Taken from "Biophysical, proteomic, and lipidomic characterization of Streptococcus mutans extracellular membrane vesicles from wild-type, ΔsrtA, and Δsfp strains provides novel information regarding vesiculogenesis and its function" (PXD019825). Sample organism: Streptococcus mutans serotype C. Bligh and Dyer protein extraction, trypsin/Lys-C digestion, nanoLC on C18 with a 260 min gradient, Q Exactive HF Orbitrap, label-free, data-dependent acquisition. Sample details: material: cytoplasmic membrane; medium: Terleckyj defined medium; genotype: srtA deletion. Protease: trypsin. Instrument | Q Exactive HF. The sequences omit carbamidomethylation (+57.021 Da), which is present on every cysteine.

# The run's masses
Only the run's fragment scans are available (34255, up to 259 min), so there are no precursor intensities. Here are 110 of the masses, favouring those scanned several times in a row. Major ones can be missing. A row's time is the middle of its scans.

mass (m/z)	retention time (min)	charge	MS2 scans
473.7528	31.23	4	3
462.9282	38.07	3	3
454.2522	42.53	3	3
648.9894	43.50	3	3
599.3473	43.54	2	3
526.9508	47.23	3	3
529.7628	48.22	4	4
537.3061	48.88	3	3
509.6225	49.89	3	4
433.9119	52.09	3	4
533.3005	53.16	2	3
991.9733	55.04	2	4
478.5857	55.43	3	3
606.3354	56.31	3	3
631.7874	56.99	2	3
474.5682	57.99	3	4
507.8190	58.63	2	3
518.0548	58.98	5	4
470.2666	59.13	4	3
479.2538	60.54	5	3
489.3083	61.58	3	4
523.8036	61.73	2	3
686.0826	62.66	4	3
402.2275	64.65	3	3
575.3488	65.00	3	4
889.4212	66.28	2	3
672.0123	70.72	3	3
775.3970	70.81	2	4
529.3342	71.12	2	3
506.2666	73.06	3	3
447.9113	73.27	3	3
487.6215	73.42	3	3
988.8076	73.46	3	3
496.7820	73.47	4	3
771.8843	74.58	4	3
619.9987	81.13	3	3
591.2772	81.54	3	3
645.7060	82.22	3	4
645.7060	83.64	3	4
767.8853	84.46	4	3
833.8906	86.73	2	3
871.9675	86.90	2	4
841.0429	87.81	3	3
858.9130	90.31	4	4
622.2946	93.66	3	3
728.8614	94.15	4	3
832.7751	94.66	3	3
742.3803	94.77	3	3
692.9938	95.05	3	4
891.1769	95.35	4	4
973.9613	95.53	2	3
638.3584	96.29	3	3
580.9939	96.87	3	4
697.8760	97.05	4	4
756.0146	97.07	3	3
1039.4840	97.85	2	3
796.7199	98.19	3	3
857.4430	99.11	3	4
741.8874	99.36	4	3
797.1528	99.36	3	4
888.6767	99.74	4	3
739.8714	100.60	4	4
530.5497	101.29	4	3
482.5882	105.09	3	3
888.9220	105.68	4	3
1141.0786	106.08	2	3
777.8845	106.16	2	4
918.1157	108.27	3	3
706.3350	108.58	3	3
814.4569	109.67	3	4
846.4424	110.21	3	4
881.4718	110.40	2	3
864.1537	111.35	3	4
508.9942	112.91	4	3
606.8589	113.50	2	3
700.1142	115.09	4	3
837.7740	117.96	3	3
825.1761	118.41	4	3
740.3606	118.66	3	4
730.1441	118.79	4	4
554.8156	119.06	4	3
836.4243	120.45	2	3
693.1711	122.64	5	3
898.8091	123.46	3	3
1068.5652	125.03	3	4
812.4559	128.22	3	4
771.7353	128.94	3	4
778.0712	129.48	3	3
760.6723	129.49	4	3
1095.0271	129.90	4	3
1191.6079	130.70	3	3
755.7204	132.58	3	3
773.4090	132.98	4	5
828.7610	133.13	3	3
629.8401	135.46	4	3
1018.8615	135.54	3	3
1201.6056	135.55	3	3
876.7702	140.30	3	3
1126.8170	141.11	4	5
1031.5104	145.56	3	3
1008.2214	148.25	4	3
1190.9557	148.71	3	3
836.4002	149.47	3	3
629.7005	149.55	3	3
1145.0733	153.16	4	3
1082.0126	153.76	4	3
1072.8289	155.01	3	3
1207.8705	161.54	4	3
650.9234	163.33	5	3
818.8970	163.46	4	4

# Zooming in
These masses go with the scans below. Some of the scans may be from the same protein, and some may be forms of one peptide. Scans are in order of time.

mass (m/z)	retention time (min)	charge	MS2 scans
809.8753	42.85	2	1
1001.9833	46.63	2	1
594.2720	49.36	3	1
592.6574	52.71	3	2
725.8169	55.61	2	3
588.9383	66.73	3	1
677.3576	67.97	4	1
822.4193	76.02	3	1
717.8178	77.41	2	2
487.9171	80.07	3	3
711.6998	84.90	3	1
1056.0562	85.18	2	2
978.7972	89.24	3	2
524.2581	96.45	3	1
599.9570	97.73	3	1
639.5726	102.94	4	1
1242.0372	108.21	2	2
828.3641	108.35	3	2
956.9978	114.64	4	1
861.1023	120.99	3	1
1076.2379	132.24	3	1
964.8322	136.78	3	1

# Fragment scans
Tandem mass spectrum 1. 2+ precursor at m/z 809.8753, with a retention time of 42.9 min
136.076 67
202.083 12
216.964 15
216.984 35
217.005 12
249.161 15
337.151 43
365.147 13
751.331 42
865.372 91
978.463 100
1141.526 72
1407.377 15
Top hit: SGGYLYLNGSSGSNSR (0.90)
Assigned peaks:
mz,ion
978.463,y10
865.372,y9
1141.526,y11
136.076,Y immonium
337.151,a4
751.331,y8
365.147,b4
202.083,b3

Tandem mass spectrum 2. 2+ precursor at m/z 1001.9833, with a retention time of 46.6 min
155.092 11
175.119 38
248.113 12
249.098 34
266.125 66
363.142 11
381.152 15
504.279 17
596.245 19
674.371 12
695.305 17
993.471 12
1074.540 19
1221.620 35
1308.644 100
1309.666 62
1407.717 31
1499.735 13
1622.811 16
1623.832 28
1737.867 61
Top hit: HQDTNVSFGTNQAVLTDR (0.99)
Assigned peaks:
mz,ion
1308.644,y12
266.125,b2
1737.867,y16
175.119,y1
1221.620,y11
249.098,b2-NH3
1407.717,y13
1074.540,y10
596.245,b5
504.279,y4
695.305,b6
1622.811,y15
381.152,b3
248.113,b2-H2O
993.471,precursor-NH3(2+)
674.371,y6
363.142,b3-H2O

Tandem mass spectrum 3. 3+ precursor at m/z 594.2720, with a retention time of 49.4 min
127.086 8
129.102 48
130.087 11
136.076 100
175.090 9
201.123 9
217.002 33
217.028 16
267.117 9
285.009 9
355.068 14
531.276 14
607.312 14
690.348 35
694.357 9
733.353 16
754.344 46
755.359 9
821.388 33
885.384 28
Top hit: AMKETTAYMM(ox)TDMLK (0.70); else AMKETTAYM(ox)MTDMLK (0.10); else AMKETTAYMMTDM(ox)LK (0.10)
Assigned peaks for the first candidate:
mz,ion
136.076,Y immonium
129.102,y1-H2O
754.344,y6
690.348,y6-CH4SO
821.388,y7-CH4SO
885.384,y7
733.353,b7
607.312,y5
130.087,y1-NH3
175.090,a2

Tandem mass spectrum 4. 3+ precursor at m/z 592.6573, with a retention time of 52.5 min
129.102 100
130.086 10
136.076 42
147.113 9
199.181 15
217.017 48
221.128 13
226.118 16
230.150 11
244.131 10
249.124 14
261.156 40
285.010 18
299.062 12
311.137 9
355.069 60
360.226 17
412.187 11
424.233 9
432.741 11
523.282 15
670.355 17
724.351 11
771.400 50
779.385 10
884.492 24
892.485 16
Top hit: KYTKEEILTFYVNK (0.99)
Assigned peaks:
mz,ion
129.102,y1-H2O
771.400,y6
136.076,Y immonium
261.156,y2
884.492,y7
670.355,y5
360.226,y3
892.485,b7
523.282,y4
249.124,internal TF
221.128,internal TF-CO
230.150,internal TK
412.187,internal TFY
779.385,b6
244.131,y2-NH3
130.086,y1-NH3
147.113,y1
311.137,internal FY

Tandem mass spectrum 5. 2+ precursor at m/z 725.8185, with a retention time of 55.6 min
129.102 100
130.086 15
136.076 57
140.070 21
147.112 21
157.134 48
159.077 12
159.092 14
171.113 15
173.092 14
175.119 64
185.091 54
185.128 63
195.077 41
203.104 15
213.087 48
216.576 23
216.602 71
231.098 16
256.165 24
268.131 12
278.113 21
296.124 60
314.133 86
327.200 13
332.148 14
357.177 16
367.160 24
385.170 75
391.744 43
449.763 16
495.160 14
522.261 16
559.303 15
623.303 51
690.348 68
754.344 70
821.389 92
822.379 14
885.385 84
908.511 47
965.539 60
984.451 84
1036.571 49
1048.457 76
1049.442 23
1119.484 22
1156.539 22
Top hit: ETTAYMMTDM(ox)LK (0.99)
Assigned peaks:
mz,ion
129.102,y1-H2O
821.389,y7-CH4SO
314.133,b3-H2O
885.385,y7
984.451,y8-CH4SO
1048.457,y8
385.170,b4-H2O
754.344,y6
690.348,y6-CH4SO
136.076,Y immonium
623.303,y5
213.087,b2-H2O
1156.539,y10-CH4SO
1119.484,y9
147.112,y1
522.261,y4
231.098,b2
559.303,y5-CH4SO
130.086,y1-NH3
203.104,a2
495.160,internal MTDM(ox)
332.148,b3

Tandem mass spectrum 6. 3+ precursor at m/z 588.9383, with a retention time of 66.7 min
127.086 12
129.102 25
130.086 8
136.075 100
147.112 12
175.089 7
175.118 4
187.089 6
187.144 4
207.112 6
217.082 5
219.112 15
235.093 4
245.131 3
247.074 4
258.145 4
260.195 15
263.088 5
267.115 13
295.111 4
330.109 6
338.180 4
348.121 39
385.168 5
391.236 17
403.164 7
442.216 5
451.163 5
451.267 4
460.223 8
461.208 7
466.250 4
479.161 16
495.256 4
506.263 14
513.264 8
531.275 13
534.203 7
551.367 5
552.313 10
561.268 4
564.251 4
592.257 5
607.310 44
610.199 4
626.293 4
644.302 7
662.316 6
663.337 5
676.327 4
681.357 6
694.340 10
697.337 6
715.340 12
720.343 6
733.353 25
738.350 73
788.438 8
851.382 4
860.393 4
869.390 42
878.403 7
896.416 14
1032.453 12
Top hit: AMKETTAYMMTDMLK (0.99)
Assigned peaks:
mz,ion
136.075,Y immonium
738.350,y6
607.310,y5
869.390,y7
348.121,internal MTD
733.353,b7
129.102,y1-H2O
391.236,y3
479.161,internal MMTD
260.195,y2
896.416,b8
506.263,y4
267.115,internal YM-CO
147.112,y1
715.340,b7-H2O
1032.453,y8
460.223,b4
130.086,y1-NH3
175.089,a2
644.302,b6-H2O
878.403,b8-H2O
461.208,internal TDML
662.316,b6
330.109,internal MTD-H2O
720.343,y6-H2O
217.082,internal TD
263.088,internal MM
235.093,internal MM-CO
247.074,internal DM
295.111,internal YM
851.382,y7-H2O
258.145,internal KE
561.268,b5
245.131,internal ML

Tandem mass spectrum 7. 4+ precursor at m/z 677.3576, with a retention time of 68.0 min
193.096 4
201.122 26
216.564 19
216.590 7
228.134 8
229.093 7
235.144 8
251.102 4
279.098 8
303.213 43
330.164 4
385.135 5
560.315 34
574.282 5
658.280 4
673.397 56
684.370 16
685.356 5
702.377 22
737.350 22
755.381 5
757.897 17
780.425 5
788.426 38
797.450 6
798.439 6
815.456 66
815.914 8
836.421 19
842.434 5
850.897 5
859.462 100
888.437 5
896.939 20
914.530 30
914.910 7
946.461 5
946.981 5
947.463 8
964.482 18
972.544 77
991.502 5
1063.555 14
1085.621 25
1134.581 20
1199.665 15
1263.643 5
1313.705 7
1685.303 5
Top hit: LKATNSSLVYDSNNNLIADLGAEKR (0.99)
Assigned peaks:
mz,ion
859.462,y8
972.544,y9
815.456,b8
673.397,y6
303.213,y2
788.426,y7
560.315,y5
914.530,b9
201.122,internal SL
1085.621,y10
702.377,b7
896.939,y16(2+)
757.897,y14(2+)
684.370,b7-H2O
1199.665,y11
279.098,internal YD
228.134,internal NL
1313.705,y12
229.093,internal NN
797.450,b8-H2O
798.439,b8-NH3
946.461,y17(2+)
888.437,y16-NH3(2+)
685.356,b7-NH3
842.434,y8-NH3
251.102,internal YD-CO

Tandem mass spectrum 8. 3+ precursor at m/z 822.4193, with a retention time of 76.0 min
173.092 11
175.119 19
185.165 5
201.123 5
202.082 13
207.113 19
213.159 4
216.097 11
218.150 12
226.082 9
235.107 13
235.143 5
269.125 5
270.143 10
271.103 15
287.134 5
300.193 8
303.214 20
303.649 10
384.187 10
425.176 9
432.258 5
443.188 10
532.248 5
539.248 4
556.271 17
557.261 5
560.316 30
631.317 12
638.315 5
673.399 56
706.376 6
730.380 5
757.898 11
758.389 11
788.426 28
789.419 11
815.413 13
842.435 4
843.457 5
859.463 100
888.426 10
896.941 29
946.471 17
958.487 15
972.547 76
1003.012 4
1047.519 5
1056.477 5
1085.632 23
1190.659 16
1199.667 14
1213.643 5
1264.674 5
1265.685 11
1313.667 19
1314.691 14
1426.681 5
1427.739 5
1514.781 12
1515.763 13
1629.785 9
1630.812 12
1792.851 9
Relative to scan 7, this peptide measures about 241.17 Da lighter. Recurring here: scan 7's y7, y8, y9, y10, y11, y14(2+), y16(2+) and y17(2+).
Top hit: ATNSSLVYDSNNNLIADLGAEKR (0.90)
Assigned peaks:
mz,ion
859.463,y8
972.547,y9
673.399,y6
560.316,y5
896.941,y16(2+)
788.426,y7
1085.632,y10
303.214,y2
175.119,y1
556.271,b6-H2O
946.471,y17(2+)
1199.667,y11
815.413,y15(2+)
202.082,internal NS
1514.781,y14
173.092,b2
757.898,y14(2+)
216.097,internal TN
888.426,y16-NH3(2+)
443.188,b5-H2O
1792.851,b17
300.193,internal SLV
432.258,y3
269.125,b3-H2O
201.123,internal SL
557.261,b6-NH3
287.134,b3
185.165,internal LV-CO
842.435,y8-NH3
213.159,internal LV
1003.012,y18(2+)

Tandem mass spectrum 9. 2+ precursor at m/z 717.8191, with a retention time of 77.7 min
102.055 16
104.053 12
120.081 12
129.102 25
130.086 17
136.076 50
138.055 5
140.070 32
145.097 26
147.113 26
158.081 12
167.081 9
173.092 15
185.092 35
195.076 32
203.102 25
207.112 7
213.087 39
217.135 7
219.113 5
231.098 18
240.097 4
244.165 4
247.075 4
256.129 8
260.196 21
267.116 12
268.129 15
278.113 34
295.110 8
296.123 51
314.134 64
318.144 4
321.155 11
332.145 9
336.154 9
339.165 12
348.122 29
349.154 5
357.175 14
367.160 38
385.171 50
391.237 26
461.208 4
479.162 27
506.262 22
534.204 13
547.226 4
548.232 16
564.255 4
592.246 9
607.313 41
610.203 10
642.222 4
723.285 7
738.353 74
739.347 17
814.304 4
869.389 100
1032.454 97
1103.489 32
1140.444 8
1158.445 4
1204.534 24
Against scan 5, the neutral mass is about 16.00 Da lighter. The peaks in common include that scan's b2, b3 and y1. Moved by the same mass: that scan's y4 to 506.262, y5 to 607.313, y6 to 738.353, y7 to 869.389, y8 to 1032.454.
Top hit: ETTAYMMTDMLK (0.99)
Assigned peaks:
mz,ion
869.389,y7
1032.454,y8
738.353,y6
314.134,b3-H2O
385.171,b4-H2O
136.076,Y immonium
607.313,y5
213.087,b2-H2O
1103.489,y9
348.122,internal MTD
479.162,internal MMTD
147.113,y1
145.097,internal TA-CO
391.237,y3
203.102,a2
129.102,y1-H2O
1204.534,y10
506.262,y4
260.196,y2
231.098,b2
130.086,y1-NH3
102.055,a1
548.232,b5-H2O
173.092,internal TA
104.053,M immonium
267.116,internal YM-CO
332.145,b3
336.154,internal TAY
295.110,internal YM
318.144,internal TAY-H2O
247.075,internal DM
461.208,internal TDML

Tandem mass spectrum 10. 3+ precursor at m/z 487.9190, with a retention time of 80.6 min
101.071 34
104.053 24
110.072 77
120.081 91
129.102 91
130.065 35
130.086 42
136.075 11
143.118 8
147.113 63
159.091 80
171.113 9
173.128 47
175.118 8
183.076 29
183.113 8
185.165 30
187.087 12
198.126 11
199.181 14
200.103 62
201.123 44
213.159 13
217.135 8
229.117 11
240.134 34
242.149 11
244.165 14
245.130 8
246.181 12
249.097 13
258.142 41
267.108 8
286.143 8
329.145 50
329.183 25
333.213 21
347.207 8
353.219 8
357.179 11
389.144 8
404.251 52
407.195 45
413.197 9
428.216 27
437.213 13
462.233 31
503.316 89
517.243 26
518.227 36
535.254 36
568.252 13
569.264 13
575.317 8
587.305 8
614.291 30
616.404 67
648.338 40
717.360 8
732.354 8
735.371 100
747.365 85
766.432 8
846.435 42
Top hit: AQEVWLSLQMEK (0.99)
Assigned peaks:
mz,ion
735.371,y6
129.102,y1-H2O
159.091,W immonium
147.113,y1
200.103,b2
329.145,b3
407.195,y3
130.086,y1-NH3
258.142,y2-H2O
648.338,y5
518.227,y4-NH3
535.254,y4
101.071,Q immonium
614.291,b5
183.076,b2-NH3
428.216,b4
517.243,y4-H2O
329.183,internal SLQ
104.053,M immonium
357.179,internal QEV
717.360,y6-H2O

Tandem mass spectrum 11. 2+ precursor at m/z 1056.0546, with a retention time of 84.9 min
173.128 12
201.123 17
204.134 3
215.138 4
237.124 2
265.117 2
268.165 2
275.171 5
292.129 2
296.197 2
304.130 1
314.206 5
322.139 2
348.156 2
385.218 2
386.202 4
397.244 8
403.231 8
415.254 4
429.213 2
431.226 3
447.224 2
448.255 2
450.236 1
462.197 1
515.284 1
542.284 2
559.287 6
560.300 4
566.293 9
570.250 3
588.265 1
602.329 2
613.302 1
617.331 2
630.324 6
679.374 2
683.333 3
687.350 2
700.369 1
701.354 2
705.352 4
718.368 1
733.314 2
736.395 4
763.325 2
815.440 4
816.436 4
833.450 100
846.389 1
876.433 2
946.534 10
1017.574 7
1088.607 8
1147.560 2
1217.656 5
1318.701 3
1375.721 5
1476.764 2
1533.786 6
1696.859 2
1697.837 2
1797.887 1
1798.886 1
Top hit: TVLTYGTGTEAAIPGLYQAGK (0.99)
Assigned peaks:
mz,ion
833.450,y8
201.123,b2
173.128,a2
946.534,y9
566.293,y5
403.231,y4
397.244,b4-H2O
1088.607,y11
1017.574,y10
630.324,internal PGLYQA
559.287,internal PGLYQ
1533.786,y16
1375.721,b14
314.206,b3
275.171,y3
1217.656,y12
560.300,b5-H2O
415.254,b4
386.202,y4-NH3
736.395,b7
215.138,internal LT
1318.701,y13
431.226,internal PGLY
204.134,y2
1476.764,y15
268.165,internal IPG
679.374,y6
1696.859,y17
296.197,b3-H2O
237.124,internal TY-CO
322.139,internal TYG
1147.560,b12-H2O
385.218,y4-H2O
265.117,internal TY
292.129,internal YQ
617.331,b6-H2O
1798.886,y18 iso1
718.368,b7-H2O
304.130,internal TYG-H2O
1797.887,y18

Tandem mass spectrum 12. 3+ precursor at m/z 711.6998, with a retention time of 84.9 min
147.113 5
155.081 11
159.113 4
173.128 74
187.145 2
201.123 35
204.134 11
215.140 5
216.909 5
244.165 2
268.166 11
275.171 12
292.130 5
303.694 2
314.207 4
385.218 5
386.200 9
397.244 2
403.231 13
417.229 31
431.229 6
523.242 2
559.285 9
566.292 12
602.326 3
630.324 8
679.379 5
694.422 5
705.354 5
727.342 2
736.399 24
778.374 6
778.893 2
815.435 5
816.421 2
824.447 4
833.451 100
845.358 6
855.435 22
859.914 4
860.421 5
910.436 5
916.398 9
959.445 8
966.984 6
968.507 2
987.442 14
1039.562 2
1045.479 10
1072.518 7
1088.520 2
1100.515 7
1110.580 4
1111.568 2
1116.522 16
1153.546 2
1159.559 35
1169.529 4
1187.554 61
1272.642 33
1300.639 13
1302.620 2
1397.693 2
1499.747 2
Compared with scan 11, the neutral mass is about 21.98 Da heavier. Shared peaks include that scan's b2, b3, y2, y3, y4, y5, y6 and y8. Moved by the same mass: that scan's b14 to 1397.693.
Top hit: TVLTYGTGTEAAIPGLYQAGK with a sodium ion in place of a proton (+21.982 Da); the site is not settled (0.90)
Assigned peaks:
mz,ion
833.451,y8
173.128,a2
1187.554,b12
201.123,b2
1159.559,a12
1272.642,a13
417.229,y8(2+)
1116.522,b11
403.231,y4
1300.639,b13
566.292,y5
275.171,y3
155.081,internal PG
268.166,internal IPG
204.134,y2
1045.479,b10
559.285,internal PGLYQ
386.200,y4-NH3
630.324,internal PGLYQA
966.984,y19(2+)
431.229,internal PGLY
147.113,y1
385.218,y4-H2O
215.140,internal LT
860.421,y17(2+) iso1
910.436,y18(2+)
292.130,internal YQ
679.379,y6
314.207,b3
859.914,y17(2+)
1397.693,b14
1088.520,a11
816.421,y8-NH3
397.244,b4-H2O
187.145,internal LT-CO

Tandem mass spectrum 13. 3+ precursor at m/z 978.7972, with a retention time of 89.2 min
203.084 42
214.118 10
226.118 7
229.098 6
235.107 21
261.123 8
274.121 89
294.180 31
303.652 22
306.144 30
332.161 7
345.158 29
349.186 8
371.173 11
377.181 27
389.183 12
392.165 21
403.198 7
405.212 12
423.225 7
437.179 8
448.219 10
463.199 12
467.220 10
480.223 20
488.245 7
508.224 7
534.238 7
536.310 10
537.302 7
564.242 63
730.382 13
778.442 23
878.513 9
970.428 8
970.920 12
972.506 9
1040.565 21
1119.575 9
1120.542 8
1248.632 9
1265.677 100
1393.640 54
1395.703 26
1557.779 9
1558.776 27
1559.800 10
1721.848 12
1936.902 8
Top hit: MAAAYAAFSNGGTYYEPQYVNKIEFK isolated at M+1 (0.50); else MAAAYAAFSN(deam)GGTYYEPQYVNKIEFK (0.15); else MAAAYAAFSNGGTYYEPQ(deam)YVNKIEFK (0.05)
Assigned peaks for the first candidate:
mz,ion
1265.677,y10
274.121,b3
203.084,b2
294.180,y2
306.144,internal AAY
345.158,b4
377.181,internal YVN
1558.776,y12 iso1
778.442,y6
1040.565,y8
235.107,internal AY
480.223,a5
730.382,internal PQYVNK
389.183,internal PQY
405.212,y3-H2O
214.118,internal VN
536.310,y4
1557.779,y12
423.225,y3
488.245,internal PQYV
508.224,b5
226.118,internal PQ

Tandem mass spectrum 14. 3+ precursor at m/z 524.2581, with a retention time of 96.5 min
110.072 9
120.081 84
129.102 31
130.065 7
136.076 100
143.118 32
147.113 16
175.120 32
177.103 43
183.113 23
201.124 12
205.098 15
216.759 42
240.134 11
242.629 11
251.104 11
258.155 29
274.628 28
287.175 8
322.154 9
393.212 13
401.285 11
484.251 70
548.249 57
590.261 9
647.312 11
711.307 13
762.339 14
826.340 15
Top hit: GFLSGLGIDYPEM(ox)R (0.90)
Assigned peaks:
mz,ion
136.076,Y immonium
120.081,F immonium
484.251,y4-CH4SO
548.249,y4
177.103,a2
175.120,y1
258.155,y2-CH4SO
274.628,y4(2+)
183.113,internal LS-H2O
205.098,b2
826.340,y6
762.339,y6-CH4SO
711.307,y5
201.124,internal LS
647.312,y5-CH4SO
242.629,y4-CH4SO(2+)
322.154,y2

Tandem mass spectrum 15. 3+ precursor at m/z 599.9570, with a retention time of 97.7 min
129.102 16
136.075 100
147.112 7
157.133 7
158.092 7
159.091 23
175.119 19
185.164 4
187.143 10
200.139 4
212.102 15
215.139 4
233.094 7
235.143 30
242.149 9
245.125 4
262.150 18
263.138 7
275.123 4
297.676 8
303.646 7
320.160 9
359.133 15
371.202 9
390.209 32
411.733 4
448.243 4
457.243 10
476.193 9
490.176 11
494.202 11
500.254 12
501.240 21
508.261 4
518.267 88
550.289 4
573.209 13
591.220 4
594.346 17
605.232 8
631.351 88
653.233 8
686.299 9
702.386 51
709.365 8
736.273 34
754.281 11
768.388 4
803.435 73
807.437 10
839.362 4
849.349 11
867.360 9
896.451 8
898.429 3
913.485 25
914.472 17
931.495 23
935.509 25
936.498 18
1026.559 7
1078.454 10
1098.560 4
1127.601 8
Top hit: YN(deam)GWMTIQTAIQQSR (0.95)
Assigned peaks:
mz,ion
136.075,Y immonium
518.267,y4
631.351,y5
803.435,y7
702.386,y6
736.273,b6-H2O
390.209,y3
913.485,y8-H2O
159.091,W immonium
931.495,y8
501.240,y4-NH3
175.119,y1
262.150,y2
914.472,y8-NH3
359.133,internal N(deam)GW
500.254,y4-H2O
849.349,b7-H2O
754.281,b6
490.176,internal N(deam)GWM
1078.454,b9-H2O
457.243,y8-H2O(2+)
187.143,internal TI-CO
867.360,b7
242.149,internal IQ
476.193,internal GWMT
653.233,b5
1127.601,y10-H2O
1026.559,y9-H2O
233.094,internal MT
158.092,y1-NH3
215.139,internal TI
245.125,y2-NH3

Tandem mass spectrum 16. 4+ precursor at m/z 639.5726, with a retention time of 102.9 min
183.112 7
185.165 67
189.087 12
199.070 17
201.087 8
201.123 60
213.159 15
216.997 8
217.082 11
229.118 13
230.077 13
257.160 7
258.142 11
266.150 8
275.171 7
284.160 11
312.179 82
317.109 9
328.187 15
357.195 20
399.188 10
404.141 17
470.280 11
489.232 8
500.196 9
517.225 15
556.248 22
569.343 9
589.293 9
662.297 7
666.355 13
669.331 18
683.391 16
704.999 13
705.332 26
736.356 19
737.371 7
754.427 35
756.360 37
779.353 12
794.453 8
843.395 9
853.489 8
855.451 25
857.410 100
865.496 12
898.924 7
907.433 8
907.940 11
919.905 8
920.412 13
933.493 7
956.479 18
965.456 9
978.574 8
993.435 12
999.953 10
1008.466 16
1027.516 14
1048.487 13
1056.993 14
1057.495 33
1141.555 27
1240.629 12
Top hit: ESISSDNIPMKLVNAVTSIEDHR (0.99)
Assigned peaks:
mz,ion
857.410,y7
312.179,y2
756.360,y6
1141.555,y10
855.451,y15(2+)
556.248,y4
357.195,internal PMK
669.331,y5
956.479,y8
404.141,internal SSDN
199.070,b2-H2O
683.391,internal PMKLVN
1027.516,y9
189.087,a2
1240.629,y11
470.280,internal IPMK
217.082,b2
399.188,b4-H2O
569.343,internal PMKLV
317.109,internal SDN

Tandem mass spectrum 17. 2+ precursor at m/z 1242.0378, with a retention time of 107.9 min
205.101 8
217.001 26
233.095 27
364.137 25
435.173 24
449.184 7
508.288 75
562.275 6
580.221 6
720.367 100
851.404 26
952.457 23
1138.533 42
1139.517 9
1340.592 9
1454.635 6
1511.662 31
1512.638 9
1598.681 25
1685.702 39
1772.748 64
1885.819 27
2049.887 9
Top hit: TMMAYLSSSGNSDWTMPDGLYR (0.99)
Assigned peaks:
mz,ion
720.367,y6
508.288,y4
1772.748,y16
1138.533,y9
1685.702,y15
1511.662,y13
1885.819,y17
233.095,b2
851.404,y7
364.137,b3
1598.681,y14
435.173,b4
952.457,y8
1340.592,y11
205.101,a2
1454.635,y12
580.221,b5-H2O

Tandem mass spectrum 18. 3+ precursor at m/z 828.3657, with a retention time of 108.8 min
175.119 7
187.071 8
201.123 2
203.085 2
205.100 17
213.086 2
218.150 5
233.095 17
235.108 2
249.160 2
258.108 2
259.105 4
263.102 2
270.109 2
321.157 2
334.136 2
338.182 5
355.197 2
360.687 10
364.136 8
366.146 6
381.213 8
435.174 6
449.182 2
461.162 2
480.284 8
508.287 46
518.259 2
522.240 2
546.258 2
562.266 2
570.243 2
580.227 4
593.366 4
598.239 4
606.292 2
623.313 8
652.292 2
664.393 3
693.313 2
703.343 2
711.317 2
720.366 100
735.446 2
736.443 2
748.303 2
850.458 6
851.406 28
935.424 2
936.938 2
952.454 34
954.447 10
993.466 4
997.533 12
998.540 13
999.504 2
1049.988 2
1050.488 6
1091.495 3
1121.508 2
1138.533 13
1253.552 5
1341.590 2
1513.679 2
The same neutral mass as scan 17, in a different charge state. Shared peaks include that scan's b2, b3, b4, y4, y6, y7, y8 and y9.
Top hit: TMMAYLSSSGNSDWTMPDGLYR (0.90)
Assigned peaks:
mz,ion
720.366,y6
508.287,y4
952.454,y8
851.406,y7
233.095,b2
205.100,a2
1138.533,y9
360.687,y6(2+)
364.136,b3
623.313,y5
175.119,y1
366.146,internal MAY
435.174,b4
338.182,y2
1253.552,y10
580.227,b5-H2O
259.105,internal SGN
598.239,b5
693.313,b6-H2O
711.317,b6
703.343,y6-NH3
270.109,internal PDG
321.157,y2-NH3
213.086,internal PD
546.258,internal PDGLY
570.243,a5
235.108,internal AY
201.123,internal LS
606.292,y5-NH3
203.085,internal MA
1121.508,y9-NH3
935.424,y8-NH3
Likely co-fragmented peptide: DATDGVQSVHVAVNHPDEINTLFDAAIVYAK, 4+, precursor 828.16. Ions: b2 187.071, y2 218.150, y3 381.213, y4 480.284, y5 593.366, y9 997.533

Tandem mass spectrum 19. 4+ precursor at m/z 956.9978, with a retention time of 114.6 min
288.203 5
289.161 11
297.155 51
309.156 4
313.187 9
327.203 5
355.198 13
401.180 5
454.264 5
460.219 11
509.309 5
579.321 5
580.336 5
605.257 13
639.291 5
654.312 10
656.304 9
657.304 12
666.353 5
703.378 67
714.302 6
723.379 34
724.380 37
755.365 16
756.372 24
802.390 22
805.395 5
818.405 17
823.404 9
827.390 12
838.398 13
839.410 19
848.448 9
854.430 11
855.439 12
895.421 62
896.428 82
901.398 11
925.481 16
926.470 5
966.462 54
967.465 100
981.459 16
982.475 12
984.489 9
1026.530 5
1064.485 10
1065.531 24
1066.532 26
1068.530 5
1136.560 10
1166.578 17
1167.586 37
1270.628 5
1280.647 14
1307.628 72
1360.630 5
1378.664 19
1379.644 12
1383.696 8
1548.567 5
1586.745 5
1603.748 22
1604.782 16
Top hit: SYYGKDLKDLSIAQLATLAGIPQAPTQYDPYAQPK (0.90)
Assigned peaks:
mz,ion
1307.628,y11
703.378,y6
297.155,internal PQA
1065.531,y20(2+)
802.390,y14(2+)
1603.748,y14
1378.664,y12
1166.578,b10-NH3
818.405,y7
981.459,y8
925.481,b17-H2O(2+)
605.257,internal PTQYD
355.198,y3-NH3
827.390,b7
460.219,internal PYAQ
654.312,y11(2+)
848.448,b15(2+)
313.187,internal IAQ
1383.696,b12
714.302,b6
1270.628,b11
1586.745,y14-NH3
1360.630,y12-H2O

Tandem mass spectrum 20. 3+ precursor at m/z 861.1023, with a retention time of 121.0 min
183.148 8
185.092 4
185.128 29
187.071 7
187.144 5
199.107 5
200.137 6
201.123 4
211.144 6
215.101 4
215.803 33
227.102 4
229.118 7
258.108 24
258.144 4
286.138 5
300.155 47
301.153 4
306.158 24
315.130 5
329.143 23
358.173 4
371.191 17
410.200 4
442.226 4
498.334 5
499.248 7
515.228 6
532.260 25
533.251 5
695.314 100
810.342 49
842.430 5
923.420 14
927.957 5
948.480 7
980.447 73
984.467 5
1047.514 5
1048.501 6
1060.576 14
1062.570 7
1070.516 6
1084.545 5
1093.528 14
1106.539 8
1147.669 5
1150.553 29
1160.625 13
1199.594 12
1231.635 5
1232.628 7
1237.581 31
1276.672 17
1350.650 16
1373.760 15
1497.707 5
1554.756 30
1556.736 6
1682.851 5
Top hit: AIDAAGLDTAKGFLSGLGIDYPEMR (0.99)
Assigned peaks:
mz,ion
695.314,y5
980.447,y8
810.342,y6
300.155,b3
1237.581,y11
1554.756,y14
185.128,b2
1150.553,y10
306.158,y2
258.108,internal DAA
371.191,b4
923.420,y7
1093.528,y9
229.118,internal ID
187.071,internal DA
499.248,b6
1232.628,b13 iso1
200.137,internal AK
515.228,y4-NH3
1682.851,y15
286.138,internal GLD
1231.635,b13
315.130,internal DAAG
199.107,internal PE-CO
442.226,b5
258.144,internal LSG
227.102,internal PE
201.123,internal LS

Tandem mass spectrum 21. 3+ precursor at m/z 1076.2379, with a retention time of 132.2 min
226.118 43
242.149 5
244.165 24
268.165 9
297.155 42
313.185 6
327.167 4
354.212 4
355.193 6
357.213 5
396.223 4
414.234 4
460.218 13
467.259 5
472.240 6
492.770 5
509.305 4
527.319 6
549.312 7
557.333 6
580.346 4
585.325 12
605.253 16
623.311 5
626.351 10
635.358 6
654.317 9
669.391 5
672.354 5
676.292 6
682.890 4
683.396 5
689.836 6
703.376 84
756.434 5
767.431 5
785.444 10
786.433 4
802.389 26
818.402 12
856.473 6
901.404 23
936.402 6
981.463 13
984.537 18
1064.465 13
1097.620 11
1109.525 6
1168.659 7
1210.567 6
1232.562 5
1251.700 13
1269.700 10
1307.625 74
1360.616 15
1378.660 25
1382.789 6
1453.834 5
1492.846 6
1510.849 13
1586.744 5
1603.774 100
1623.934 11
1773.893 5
Relative to scan 19, this peptide measures about 598.27 Da lighter. Recurring here: scan 19's y6, y7, y8, y11, y11(2+), y12, y14 and y14(2+). Moved by the same mass, divided by the ion's charge: scan 19's b11 to 672.354 (b6 here), b12 to 785.444 (b7 here), b15(2+) to 549.312 (b10(2+) here).
Top hit: DLKDLSIAQLATLAGIPQAPTQYDPYAQPK (0.99)
Assigned peaks:
mz,ion
1603.774,y14
703.376,y6
1307.625,y11
226.118,internal PQ
297.155,internal PQA
802.389,y14(2+)
1378.660,y12
244.165,y2
984.537,b9
605.253,internal PTQYD
460.218,internal PYAQ
1510.849,b15
981.463,y8
1251.700,b12-H2O
585.325,b5
818.402,y7
1623.934,b16
1097.620,b10
626.351,b12-H2O(2+)
785.444,b7
1269.700,b12
268.165,internal GIP
654.317,y11(2+)
1168.659,b11
549.312,b10(2+)
856.473,b8
472.240,b4
557.333,a5
1109.525,y9
1210.567,y10
1492.846,b15-H2O
1382.789,b13
355.193,y3-NH3
313.185,internal IAQ
635.358,b12(2+)
689.836,y12(2+)
1773.893,y16
492.770,b9(2+)
672.354,b6
767.431,b7-H2O
683.396,b13-H2O(2+) iso1
1586.744,y14-NH3
623.311,internal PQAPTQ
242.149,internal QL
1453.834,b14
357.213,b3
414.234,internal QLAT
354.212,y3-H2O
682.890,b13-H2O(2+)
327.167,internal PTQ
396.223,internal GIPQ

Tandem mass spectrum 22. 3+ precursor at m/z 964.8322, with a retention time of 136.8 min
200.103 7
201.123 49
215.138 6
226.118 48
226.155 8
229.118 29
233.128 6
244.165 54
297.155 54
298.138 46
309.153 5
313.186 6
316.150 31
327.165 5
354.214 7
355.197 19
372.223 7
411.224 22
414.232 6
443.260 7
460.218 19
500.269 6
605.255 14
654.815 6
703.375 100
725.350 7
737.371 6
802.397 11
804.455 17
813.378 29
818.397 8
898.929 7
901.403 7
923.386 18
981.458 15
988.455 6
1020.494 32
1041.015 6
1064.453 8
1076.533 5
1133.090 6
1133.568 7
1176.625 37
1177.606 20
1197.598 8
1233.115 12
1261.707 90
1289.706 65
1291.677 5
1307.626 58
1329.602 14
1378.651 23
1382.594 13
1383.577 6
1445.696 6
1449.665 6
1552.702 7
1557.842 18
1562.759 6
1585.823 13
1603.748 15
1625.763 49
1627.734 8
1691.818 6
Top hit: not identified

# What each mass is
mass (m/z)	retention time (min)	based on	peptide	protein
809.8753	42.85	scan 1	SGGYLYLNGSSGSNSR	pbp1a
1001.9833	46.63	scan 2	HQDTNVSFGTNQAVLTDR	pbp1a
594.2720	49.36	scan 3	AMKETTAYMM(ox)TDMLK (site uncertain)	pbp1a
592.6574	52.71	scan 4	KYTKEEILTFYVNK	pbp1a
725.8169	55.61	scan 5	ETTAYMMTDM(ox)LK	pbp1a
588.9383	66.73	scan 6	AMKETTAYMMTDMLK	pbp1a
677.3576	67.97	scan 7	LKATNSSLVYDSNNNLIADLGAEKR	pbp1a
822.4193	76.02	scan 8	ATNSSLVYDSNNNLIADLGAEKR	pbp1a
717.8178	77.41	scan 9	ETTAYMMTDMLK	pbp1a
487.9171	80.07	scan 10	AQEVWLSLQMEK	pbp1a
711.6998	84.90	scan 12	TVLTYGTGTEAAIPGLYQAGK with a sodium ion in place of a proton (+21.982 Da) (unlocalised)	pbp1a
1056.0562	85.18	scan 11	TVLTYGTGTEAAIPGLYQAGK	pbp1a
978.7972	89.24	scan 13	MAAAYAAFSNGGTYYEPQYVNKIEFK isolated at M+1 (uncertain)	pbp1a, if the peptide is right
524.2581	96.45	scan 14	GFLSGLGIDYPEM(ox)R	a variant or close relative of pbp1a
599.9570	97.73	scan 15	YN(deam)GWMTIQTAIQQSR	pbp1a
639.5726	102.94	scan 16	ESISSDNIPMKLVNAVTSIEDHR	pbp1a
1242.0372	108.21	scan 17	TMMAYLSSSGNSDWTMPDGLYR	pbp1a
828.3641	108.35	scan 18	TMMAYLSSSGNSDWTMPDGLYR	pbp1a
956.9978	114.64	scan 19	SYYGKDLKDLSIAQLATLAGIPQAPTQYDPYAQPK	pbp1a
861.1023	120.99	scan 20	AIDAAGLDTAKGFLSGLGIDYPEMR	a variant or close relative of pbp1a
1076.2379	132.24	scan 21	DLKDLSIAQLATLAGIPQAPTQYDPYAQPK	pbp1a
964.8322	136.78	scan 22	unassigned	-

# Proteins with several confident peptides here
- Scans 1, 2, 3, 4, 5, 6, 7, 8, 9, 10, 11, 12, 14, 15, 16, 17, 18, 19, 20 and 21: 16 peptides of Penicillin-binding protein PBP1A (pbp1a, A0AAX1K0V0) or of its close relatives. Scan 13 may belong here too.